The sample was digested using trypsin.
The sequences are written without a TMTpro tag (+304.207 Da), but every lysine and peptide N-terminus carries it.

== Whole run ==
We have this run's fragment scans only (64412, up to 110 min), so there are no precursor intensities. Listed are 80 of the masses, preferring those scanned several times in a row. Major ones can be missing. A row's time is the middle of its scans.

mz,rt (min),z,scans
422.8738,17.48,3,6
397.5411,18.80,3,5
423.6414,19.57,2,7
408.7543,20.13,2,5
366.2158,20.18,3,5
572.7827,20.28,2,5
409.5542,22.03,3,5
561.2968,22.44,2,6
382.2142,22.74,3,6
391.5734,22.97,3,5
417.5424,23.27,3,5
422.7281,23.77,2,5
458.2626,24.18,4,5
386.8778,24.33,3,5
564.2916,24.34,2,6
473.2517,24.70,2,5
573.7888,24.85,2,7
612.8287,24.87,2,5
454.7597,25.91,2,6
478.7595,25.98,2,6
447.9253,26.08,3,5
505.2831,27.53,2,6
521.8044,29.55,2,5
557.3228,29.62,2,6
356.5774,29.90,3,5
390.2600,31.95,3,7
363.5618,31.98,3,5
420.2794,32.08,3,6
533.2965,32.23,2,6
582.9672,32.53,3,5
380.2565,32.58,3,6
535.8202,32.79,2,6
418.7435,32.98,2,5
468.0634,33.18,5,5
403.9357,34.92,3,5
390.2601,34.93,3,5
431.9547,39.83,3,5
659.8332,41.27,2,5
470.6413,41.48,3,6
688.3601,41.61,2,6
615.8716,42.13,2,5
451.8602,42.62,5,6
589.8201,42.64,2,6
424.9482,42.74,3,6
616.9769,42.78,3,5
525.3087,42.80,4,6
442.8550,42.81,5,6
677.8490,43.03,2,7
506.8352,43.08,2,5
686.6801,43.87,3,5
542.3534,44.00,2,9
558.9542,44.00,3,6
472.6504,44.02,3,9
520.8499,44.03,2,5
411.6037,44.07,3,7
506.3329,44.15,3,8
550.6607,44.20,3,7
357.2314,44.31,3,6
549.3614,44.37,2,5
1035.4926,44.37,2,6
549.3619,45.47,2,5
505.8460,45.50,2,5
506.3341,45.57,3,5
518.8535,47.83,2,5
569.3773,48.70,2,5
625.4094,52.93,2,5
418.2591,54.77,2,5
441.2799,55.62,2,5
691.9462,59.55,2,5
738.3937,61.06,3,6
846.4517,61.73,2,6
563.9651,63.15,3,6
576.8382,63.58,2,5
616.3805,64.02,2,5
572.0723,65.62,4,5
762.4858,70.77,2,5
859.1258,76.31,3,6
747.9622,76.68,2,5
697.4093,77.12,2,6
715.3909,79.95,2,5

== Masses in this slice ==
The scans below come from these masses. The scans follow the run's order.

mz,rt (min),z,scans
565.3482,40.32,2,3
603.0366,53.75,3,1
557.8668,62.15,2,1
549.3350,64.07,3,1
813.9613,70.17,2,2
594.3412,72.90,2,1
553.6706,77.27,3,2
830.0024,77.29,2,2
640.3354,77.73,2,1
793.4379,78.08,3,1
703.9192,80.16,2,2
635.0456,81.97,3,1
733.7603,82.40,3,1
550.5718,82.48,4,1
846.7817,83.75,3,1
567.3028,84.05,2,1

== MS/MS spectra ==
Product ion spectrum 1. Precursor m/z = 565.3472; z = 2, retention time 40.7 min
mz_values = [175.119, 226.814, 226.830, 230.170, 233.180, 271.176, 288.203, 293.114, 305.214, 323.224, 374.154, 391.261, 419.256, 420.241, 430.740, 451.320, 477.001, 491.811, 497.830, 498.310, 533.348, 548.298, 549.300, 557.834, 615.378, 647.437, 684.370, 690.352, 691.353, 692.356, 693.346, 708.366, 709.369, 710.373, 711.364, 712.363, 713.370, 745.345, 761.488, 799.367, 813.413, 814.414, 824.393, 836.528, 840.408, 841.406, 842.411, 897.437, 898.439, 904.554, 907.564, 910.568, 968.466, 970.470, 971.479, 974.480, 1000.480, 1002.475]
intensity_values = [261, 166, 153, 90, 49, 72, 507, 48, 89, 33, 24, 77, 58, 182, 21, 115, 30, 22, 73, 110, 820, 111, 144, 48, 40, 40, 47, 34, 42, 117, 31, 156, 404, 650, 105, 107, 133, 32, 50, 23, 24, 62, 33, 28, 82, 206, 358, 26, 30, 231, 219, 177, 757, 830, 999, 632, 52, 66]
Proposed sequence: no reliable match

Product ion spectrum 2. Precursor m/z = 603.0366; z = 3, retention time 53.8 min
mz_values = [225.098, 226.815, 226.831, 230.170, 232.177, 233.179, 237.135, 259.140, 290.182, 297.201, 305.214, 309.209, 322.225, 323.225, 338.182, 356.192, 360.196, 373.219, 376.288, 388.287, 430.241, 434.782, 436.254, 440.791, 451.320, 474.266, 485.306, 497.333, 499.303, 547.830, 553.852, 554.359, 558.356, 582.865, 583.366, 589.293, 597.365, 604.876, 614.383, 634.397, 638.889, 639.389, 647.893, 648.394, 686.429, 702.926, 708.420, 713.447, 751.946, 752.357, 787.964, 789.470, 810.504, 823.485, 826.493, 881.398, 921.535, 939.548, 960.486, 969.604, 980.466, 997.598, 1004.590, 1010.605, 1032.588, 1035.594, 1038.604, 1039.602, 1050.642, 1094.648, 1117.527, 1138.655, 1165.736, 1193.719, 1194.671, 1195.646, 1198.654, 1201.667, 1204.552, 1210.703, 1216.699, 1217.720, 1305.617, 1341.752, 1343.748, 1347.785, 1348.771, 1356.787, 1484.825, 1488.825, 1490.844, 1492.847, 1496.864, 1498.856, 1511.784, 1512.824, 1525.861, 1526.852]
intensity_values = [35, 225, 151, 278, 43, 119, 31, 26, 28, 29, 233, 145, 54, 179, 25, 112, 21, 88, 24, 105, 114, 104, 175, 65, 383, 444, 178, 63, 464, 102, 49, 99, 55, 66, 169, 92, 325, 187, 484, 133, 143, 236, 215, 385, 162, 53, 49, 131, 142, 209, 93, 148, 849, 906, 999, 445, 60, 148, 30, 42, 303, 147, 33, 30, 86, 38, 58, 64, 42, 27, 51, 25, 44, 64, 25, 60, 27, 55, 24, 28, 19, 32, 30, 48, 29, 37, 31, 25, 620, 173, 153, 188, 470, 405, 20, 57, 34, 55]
Proposed sequence: MKEPVYK
Probability correct: 99%
Assignments:
305.214 → tag ion
434.782 → b2 2+
436.254 → b1
451.320 → y1
499.303 → b3 2+
547.830 → b4 2+
597.365 → b5 2+
614.383 → y2
686.429 → y6 2+
713.447 → y3
810.504 → y4
921.535 → y5-H2O
939.548 → y5
969.604 → a3
997.598 → b3
1094.648 → b4
1193.719 → b5
1356.787 → b6

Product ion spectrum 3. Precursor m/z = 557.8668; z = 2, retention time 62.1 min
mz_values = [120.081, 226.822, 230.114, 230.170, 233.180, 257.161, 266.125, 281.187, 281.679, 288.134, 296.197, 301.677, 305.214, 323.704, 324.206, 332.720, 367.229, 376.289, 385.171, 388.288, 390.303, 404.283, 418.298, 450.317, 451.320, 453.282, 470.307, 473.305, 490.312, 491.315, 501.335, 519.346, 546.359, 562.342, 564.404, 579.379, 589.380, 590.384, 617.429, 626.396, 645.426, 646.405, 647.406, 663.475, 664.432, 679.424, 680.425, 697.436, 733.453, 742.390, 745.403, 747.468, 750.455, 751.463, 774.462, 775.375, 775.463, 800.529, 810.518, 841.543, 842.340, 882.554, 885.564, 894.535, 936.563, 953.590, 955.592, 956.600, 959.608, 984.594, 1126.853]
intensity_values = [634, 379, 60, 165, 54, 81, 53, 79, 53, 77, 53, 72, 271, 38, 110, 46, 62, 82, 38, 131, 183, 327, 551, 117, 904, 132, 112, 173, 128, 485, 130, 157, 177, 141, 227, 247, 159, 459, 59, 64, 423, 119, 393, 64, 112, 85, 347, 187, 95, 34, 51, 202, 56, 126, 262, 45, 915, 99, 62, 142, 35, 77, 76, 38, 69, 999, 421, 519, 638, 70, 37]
Proposed sequence: LAGVPVVR
Probability correct: 90%
Assignments:
257.161 → y2-NH3
305.214 → tag ion
390.303 → a1
418.298 → b1
453.282 → y4-NH3
470.307 → y4
546.359 → b3
617.429 → a4
626.396 → y6
645.426 → b4
697.436 → y7
841.543 → b6
Apparently also in the isolation window: VSVGQFATQK, charge 3, m/z 558.33; its peaks: y1 451.320, b2 491.315, y2 579.379, b3 590.384, b4 647.406, y3 680.425, y4 751.463, b5 775.463

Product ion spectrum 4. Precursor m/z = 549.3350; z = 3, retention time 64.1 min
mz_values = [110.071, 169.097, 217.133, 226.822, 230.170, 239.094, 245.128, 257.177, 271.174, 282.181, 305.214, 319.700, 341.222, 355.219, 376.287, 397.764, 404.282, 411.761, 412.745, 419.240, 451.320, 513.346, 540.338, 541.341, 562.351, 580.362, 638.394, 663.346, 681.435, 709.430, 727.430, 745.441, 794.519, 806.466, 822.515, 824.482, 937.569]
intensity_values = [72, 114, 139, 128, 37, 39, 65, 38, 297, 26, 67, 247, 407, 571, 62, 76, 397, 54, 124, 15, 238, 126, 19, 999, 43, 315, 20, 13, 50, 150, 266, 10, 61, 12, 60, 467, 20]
Proposed sequence: VHPAIPFEK
Probability correct: 99%
Assignments:
110.071 → imm H
169.097 → int. PA
217.133 → int. PF-CO
245.128 → int. PF
271.174 → b2 2+
282.181 → int. PAI
305.214 → tag ion
319.700 → b3 2+
355.219 → b4 2+
376.287 → a1
404.282 → b1
411.761 → b5 2+
412.745 → y4 2+
419.240 → int. HPAI
451.320 → y1
513.346 → a2
541.341 → b2
562.351 → y2-H2O
580.362 → y2
638.394 → b3
681.435 → a4
709.430 → b4
727.430 → y3
794.519 → a5
806.466 → y4-H2O
822.515 → b5
824.482 → y4
937.569 → y5

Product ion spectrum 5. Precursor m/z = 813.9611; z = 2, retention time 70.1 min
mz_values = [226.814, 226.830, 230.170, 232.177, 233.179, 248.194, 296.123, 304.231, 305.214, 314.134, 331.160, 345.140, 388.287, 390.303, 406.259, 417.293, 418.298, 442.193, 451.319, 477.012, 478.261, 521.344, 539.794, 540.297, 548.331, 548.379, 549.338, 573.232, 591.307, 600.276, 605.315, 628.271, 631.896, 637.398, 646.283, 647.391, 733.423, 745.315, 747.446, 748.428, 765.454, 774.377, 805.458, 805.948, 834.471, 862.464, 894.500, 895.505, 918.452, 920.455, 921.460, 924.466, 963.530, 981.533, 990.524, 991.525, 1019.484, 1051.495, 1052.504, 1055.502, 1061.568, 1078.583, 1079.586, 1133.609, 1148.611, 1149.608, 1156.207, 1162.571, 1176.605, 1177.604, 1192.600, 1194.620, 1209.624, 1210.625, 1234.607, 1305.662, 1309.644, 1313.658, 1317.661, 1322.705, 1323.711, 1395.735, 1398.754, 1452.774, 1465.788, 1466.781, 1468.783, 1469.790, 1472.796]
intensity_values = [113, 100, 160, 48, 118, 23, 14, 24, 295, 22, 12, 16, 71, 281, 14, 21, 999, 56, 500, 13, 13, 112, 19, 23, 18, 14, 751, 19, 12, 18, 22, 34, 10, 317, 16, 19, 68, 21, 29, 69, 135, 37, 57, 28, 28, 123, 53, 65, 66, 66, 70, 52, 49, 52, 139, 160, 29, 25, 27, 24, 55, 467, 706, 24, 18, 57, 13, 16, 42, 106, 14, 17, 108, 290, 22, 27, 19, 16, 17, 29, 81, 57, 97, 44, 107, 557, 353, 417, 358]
Proposed sequence: LMPSEQWK
Probability correct: 99%
Assignments:
296.123 → int. PSE-H2O
305.214 → tag ion
314.134 → int. PSE
345.140 → int. SEQ
390.303 → a1
418.298 → b1
442.193 → int. PSEQ
451.319 → y1
521.344 → a2
539.794 → y6 2+
540.297 → y6 2+ isotope
549.338 → b2
605.315 → y7 2+
628.271 → int. PSEQW
637.398 → y2
733.423 → b4
747.446 → y3-H2O
748.428 → y3-NH3
765.454 → y3
834.471 → a5
862.464 → b5
894.500 → y4
981.533 → y5
990.524 → b6
991.525 → b6 isotope
1078.583 → y6
1148.611 → a7
1176.605 → b7
1192.600 → y7-NH3
1209.624 → y7

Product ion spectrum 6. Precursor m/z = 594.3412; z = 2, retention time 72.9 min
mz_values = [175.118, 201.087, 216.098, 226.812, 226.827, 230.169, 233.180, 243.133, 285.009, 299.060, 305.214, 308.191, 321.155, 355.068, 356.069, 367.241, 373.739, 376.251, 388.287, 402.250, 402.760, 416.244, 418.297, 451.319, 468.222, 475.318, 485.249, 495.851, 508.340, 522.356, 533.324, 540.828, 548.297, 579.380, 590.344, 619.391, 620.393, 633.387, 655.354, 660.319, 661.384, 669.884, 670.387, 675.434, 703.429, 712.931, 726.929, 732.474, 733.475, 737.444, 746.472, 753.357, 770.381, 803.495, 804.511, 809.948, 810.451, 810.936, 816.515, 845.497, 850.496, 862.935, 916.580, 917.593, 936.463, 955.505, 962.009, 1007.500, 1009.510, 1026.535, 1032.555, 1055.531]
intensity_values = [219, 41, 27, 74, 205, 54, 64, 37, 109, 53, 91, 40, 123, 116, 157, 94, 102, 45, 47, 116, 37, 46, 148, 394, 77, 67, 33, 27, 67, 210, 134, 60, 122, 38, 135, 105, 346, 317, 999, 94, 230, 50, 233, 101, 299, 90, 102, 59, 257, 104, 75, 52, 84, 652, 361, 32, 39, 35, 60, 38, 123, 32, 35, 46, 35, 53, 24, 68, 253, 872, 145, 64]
Proposed sequence: IDGIFYR
Probability correct: 85%
Assignments:
175.118 → y1
305.214 → tag ion
321.155 → y2-NH3
418.297 → b1
468.222 → y3-NH3
485.249 → y3
533.324 → b2
590.344 → b3
655.354 → y5
675.434 → a4
703.429 → b4
753.357 → y6-NH3
770.381 → y6
850.496 → b5
Apparently also in the isolation window: TTLLAIESQAK, charge 3, m/z 595.03; its peaks: y1 451.319, y2 522.356, b3 620.393, b4 733.475, y4 737.444, b5 804.511, b6 917.593

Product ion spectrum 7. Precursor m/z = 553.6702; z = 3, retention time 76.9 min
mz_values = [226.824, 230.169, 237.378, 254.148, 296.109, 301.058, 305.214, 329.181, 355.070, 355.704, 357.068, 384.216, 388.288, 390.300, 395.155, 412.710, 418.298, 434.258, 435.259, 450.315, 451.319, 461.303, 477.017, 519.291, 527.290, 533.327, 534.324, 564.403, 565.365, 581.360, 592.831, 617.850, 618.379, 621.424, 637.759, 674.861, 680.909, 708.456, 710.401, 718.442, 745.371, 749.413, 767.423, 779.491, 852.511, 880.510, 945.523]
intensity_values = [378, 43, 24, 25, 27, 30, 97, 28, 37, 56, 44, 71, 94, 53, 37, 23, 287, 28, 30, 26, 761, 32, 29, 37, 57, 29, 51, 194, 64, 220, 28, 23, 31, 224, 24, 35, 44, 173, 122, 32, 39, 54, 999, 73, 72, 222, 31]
Proposed sequence: LYEGLASGLK
Probability correct: 99%
Assignments:
305.214 → tag ion
329.181 → int. GLAS
390.300 → a1
418.298 → b1
451.319 → y1
564.403 → y2
581.360 → b2
621.424 → y3
708.456 → y4
710.401 → b3
749.413 → b4-H2O
767.423 → b4
779.491 → y5
852.511 → a5
880.510 → b5

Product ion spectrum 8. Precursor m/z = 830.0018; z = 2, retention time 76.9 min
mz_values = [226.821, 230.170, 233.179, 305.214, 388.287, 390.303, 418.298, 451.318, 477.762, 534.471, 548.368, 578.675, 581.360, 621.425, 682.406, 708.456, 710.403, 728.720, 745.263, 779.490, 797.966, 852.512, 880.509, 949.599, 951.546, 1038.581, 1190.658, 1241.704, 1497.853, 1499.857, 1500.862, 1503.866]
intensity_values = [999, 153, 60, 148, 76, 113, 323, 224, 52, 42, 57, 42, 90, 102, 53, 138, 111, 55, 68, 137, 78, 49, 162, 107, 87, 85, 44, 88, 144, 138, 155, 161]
The same neutral mass as scan 7, at another charge and at about the same time. Recurring here: scan 7's b1, b2, b3, b5, y1, y3, y4 and y5.
Proposed sequence: LYEGLASGLK
Probability correct: 99%
Assignments:
305.214 → tag ion
390.303 → a1
418.298 → b1
451.318 → y1
581.360 → b2
621.425 → y3
682.406 → a3
708.456 → y4
710.403 → b3
779.490 → y5
852.512 → a5
880.509 → b5
949.599 → y7
951.546 → b6
1038.581 → b7
1241.704 → y9

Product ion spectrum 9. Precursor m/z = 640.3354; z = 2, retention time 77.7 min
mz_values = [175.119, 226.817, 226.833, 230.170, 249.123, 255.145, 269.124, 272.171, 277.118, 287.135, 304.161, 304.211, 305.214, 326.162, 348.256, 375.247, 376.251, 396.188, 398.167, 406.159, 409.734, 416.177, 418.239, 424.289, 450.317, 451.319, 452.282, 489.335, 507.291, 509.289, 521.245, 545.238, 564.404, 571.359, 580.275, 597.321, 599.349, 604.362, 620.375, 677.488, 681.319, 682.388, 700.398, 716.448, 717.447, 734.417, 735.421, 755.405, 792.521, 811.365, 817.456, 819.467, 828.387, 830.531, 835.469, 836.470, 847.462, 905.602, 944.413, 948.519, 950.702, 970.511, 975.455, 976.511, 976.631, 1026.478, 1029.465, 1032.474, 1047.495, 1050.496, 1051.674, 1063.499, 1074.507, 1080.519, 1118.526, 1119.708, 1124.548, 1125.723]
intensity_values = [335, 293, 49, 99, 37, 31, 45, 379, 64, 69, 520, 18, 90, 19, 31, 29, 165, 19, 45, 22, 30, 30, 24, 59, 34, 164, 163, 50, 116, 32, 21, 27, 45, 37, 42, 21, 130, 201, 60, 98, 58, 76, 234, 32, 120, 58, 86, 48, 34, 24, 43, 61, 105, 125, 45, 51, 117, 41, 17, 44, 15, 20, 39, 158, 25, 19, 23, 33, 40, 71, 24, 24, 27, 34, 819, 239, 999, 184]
Proposed sequence: FFTFEER
Probability correct: 99%
Assignments:
175.119 → y1
287.135 → y2-NH3
304.161 → y2
305.214 → tag ion
396.188 → int. FTF
406.159 → int. FEE
416.177 → y3-NH3
424.289 → a1
452.282 → b1
571.359 → a2
580.275 → y4
599.349 → b2
681.319 → y5
682.388 → b3-H2O
700.398 → b3
811.365 → y6-NH3
819.467 → a4
828.387 → y6
847.462 → b4
948.519 → a5
976.511 → b5
Apparently also in the isolation window: AMLNTLNVGPTLDPR, charge 3, m/z 639.36; its peaks: y2 272.171, b2 507.291, b3 620.375, b4 734.417, y7 755.405, b5 835.469

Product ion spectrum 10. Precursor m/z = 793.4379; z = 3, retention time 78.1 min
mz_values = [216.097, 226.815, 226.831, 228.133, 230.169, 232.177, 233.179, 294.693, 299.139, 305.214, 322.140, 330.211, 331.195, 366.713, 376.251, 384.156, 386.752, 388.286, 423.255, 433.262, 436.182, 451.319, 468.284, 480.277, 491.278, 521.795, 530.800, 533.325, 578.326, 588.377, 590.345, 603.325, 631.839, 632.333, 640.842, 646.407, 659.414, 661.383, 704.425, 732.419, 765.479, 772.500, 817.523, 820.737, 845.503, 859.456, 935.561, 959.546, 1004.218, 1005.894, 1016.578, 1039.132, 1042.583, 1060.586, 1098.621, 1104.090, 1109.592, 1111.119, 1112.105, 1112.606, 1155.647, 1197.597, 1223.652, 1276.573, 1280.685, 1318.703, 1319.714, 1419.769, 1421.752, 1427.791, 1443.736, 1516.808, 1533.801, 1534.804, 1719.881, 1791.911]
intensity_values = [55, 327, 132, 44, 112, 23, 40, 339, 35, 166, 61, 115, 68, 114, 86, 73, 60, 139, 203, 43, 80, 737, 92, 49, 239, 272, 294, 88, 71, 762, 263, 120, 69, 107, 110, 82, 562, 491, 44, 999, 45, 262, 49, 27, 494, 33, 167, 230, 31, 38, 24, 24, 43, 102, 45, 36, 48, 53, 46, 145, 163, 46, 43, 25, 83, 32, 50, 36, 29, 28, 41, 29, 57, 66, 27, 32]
Proposed sequence: ADVAAINTYGYYLAHK
Probability correct: 99%
Assignments:
216.097 → int. NT
228.133 → int. IN
294.693 → y2 2+
305.214 → tag ion
322.140 → int. TYG
330.211 → y3 2+
376.251 → b1
384.156 → int. YGY
386.752 → y4 2+
436.182 → int. NTYG
451.319 → y1
468.284 → y5 2+
491.278 → b2
578.326 → y7 2+
588.377 → y2
590.345 → b3
659.414 → y3
661.383 → b4
704.425 → a5
732.419 → b5
772.500 → y4
845.503 → b6
859.456 → y12 2+
935.561 → y5
959.546 → b7
1042.583 → b8-H2O
1060.586 → b8
1098.621 → y6
1155.647 → y7
1223.652 → b9
1280.685 → b10
1318.703 → y8
1319.714 → y8 isotope
1443.736 → b11
1533.801 → y10
1534.804 → y10 isotope
1719.881 → b13

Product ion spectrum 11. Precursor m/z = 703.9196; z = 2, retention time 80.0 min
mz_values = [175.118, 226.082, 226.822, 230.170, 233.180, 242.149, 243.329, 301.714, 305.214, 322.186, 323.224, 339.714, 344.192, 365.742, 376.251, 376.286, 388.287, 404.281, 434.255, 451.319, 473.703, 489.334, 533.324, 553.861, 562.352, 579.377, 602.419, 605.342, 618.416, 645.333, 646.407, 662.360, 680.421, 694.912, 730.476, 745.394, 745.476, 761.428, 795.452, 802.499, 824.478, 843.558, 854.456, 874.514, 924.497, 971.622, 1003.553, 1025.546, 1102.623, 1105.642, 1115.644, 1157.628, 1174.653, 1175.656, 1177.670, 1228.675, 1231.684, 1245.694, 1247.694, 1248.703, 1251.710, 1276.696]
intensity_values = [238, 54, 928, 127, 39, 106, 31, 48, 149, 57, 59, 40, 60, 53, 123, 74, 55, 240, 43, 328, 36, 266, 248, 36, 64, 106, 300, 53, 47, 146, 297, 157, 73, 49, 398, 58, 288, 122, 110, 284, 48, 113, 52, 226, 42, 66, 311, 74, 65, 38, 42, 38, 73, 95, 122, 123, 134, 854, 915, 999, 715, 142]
Proposed sequence: VELVGPFSVR
Probability correct: 99%
Assignments:
175.118 → y1
305.214 → tag ion
344.192 → y3-NH3
376.286 → a1
404.281 → b1
533.324 → b2
605.342 → y5
618.416 → a3
645.333 → y6-NH3
646.407 → b3
662.360 → y6
694.912 → prec-H2O 2+
745.476 → b4
761.428 → y7
802.499 → b5
874.514 → y8
1003.553 → y9
1115.644 → b8-H2O
Apparently also in the isolation window: ALLQLQITEDTQK, charge 3, m/z 703.75; its peaks: y1 451.319, b2 489.334, y2 579.377, b3 602.419, y3 680.421, b4 730.476, y4 795.452, b5 843.558, y5 924.497, b6 971.622, y6 1025.546

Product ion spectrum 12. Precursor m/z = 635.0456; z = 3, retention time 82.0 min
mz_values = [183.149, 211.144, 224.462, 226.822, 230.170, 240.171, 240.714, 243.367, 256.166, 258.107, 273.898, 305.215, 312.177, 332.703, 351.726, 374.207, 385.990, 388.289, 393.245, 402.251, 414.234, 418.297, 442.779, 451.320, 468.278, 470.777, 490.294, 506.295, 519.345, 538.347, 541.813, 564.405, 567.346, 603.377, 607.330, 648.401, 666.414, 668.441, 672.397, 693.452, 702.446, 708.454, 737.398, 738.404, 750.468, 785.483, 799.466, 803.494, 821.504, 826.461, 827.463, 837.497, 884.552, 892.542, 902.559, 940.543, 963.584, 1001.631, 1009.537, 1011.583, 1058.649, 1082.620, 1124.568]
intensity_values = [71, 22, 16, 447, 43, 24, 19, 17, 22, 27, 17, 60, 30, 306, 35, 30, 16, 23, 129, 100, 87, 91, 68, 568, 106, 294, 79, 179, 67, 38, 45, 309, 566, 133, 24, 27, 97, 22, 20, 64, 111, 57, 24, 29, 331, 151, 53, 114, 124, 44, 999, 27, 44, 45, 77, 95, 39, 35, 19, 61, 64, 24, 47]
Proposed sequence: YVPYIAAAGELK
Probability correct: 99%
Assignments:
256.166 → int. IAA
258.107 → int. AGE
305.215 → tag ion
374.207 → int. PYI
402.251 → y5-H2O 2+
451.320 → y1
468.278 → b1
564.405 → y2
567.346 → b2
693.452 → y3
750.468 → y4
799.466 → a4
803.494 → y5-H2O
821.504 → y5
827.463 → b4
892.542 → y6
940.543 → b5
963.584 → y7
1011.583 → b6
1058.649 → y8-H2O
1082.620 → b7

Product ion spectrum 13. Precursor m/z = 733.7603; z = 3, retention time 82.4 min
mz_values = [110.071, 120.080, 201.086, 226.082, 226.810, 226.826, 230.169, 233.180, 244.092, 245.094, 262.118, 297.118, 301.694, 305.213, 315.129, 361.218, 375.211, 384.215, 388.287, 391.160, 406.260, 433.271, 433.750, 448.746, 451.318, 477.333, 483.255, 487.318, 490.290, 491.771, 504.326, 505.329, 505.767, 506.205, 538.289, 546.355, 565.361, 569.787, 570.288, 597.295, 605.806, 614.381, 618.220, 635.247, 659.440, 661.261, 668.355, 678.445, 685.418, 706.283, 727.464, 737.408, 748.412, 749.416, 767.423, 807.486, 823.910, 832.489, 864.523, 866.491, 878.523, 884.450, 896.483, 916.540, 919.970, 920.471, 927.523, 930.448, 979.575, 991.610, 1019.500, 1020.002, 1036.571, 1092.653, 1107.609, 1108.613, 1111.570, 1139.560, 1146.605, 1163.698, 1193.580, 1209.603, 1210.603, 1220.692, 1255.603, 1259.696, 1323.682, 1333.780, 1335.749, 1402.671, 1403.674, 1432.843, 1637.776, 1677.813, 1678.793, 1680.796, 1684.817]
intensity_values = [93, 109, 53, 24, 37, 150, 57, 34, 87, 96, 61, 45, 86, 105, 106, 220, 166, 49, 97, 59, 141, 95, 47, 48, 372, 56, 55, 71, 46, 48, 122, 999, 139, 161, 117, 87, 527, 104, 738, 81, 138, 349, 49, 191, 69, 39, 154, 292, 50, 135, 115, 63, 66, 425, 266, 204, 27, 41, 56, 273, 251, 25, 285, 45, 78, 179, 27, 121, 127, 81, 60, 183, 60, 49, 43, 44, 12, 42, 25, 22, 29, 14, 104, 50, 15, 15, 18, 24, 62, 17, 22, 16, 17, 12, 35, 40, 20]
Proposed sequence: AEYVVILAGDHIYK
Probability correct: 99%
Assignments:
110.071 → imm H
244.092 → int. AGD
305.213 → tag ion
451.318 → y1
614.381 → y2
668.355 → b3
727.464 → y3
749.416 → b4-H2O
767.423 → b4
864.523 → y4
866.491 → b5
979.575 → b6
1036.571 → y6
1092.653 → b7
1107.609 → y7
1108.613 → y7 isotope
1163.698 → b8
1220.692 → y8
1333.780 → y9
1335.749 → b10
1432.843 → y10
Apparently also in the isolation window: TVPM[+15.9949]FNEALAELNK, charge 3, m/z 734.41; its peaks: b2 505.329, y2 565.361, y3 678.445, y4 807.486, y5 878.523, b5 896.483, y6 991.610, b8 1210.603, b9 1323.682

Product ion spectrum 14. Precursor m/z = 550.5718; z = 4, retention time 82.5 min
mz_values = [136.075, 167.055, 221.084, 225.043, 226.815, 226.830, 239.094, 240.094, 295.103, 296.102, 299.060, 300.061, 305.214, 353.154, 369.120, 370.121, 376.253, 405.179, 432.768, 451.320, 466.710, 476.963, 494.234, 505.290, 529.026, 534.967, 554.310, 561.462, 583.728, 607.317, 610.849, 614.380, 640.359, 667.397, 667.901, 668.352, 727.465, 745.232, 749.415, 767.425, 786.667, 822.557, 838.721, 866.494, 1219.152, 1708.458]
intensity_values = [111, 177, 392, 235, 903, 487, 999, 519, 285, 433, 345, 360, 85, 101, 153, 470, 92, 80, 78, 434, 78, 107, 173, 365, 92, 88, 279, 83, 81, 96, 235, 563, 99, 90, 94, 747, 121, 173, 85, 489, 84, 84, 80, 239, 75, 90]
The same neutral mass as scan 13, at another charge and at about the same time. Shared peaks include scan 13's b3, b4, b5, y1, y2 and y3.
Proposed sequence: AEYVVILAGDHIYK
Probability correct: 99%
Assignments:
136.075 → imm Y
305.214 → tag ion
376.253 → b1
432.768 → y4 2+
451.320 → y1
505.290 → b2
554.310 → y7 2+
610.849 → y8 2+
614.380 → y2
640.359 → a3
667.397 → y9 2+
667.901 → y9 2+ isotope
668.352 → b3
727.465 → y3
749.415 → b4-H2O
767.425 → b4
866.494 → b5

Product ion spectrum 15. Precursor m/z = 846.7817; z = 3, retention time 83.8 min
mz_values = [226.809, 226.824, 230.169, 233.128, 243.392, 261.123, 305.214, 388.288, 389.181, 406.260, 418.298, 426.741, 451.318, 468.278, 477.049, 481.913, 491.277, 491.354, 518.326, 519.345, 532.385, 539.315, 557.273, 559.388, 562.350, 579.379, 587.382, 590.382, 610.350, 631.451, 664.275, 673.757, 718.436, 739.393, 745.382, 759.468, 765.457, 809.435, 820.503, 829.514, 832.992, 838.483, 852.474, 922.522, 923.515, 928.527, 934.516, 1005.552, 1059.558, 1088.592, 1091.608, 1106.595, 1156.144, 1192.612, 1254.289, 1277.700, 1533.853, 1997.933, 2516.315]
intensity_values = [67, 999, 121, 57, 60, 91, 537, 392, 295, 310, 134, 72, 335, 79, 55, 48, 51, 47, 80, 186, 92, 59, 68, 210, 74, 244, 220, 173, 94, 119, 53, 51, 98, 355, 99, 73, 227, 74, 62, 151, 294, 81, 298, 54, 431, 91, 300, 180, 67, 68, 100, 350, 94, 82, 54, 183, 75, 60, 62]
Proposed sequence: YAAELAPAPYQMYWQK
Probability correct: 99%
Assignments:
305.214 → tag ion
389.181 → int. PYQ
451.318 → y1
468.278 → b1
539.315 → b2
557.273 → int. PAPYQ
562.350 → y2-NH3
579.379 → y2
610.350 → b3
739.393 → b4
765.457 → y3
852.474 → b5
923.515 → b6
928.527 → y4
1059.558 → y5
1091.608 → b8

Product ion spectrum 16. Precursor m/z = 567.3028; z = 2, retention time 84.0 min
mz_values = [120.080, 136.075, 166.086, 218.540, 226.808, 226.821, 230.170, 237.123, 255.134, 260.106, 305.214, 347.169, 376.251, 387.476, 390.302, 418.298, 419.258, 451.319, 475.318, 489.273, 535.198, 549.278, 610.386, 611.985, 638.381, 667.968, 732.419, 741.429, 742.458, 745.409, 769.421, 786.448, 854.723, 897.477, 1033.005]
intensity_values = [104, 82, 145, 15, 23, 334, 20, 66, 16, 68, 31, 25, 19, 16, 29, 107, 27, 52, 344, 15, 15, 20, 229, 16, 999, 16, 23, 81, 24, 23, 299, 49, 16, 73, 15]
Proposed sequence: LGYMQAF
Probability correct: 99%
Assignments:
120.080 → imm F
136.075 → imm Y
166.086 → y1
237.123 → y2
260.106 → int. MQ
305.214 → tag ion
347.169 → y3-H2O
390.302 → a1
418.298 → b1
475.318 → b2
610.386 → a3
638.381 → b3
741.429 → a4
769.421 → b4
897.477 → b5

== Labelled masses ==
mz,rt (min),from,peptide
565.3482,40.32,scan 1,unassigned
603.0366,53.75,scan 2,MKEPVYK
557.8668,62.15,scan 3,LAGVPVVR
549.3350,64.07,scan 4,VHPAIPFEK
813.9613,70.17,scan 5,LMPSEQWK
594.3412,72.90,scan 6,IDGIFYR
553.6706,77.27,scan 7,LYEGLASGLK
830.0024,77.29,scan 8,LYEGLASGLK
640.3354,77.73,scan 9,FFTFEER
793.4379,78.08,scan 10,ADVAAINTYGYYLAHK
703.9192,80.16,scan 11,VELVGPFSVR
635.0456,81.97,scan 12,YVPYIAAAGELK
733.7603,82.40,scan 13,AEYVVILAGDHIYK
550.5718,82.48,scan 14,AEYVVILAGDHIYK
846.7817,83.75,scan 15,YAAELAPAPYQMYWQK
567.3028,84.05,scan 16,LGYMQAF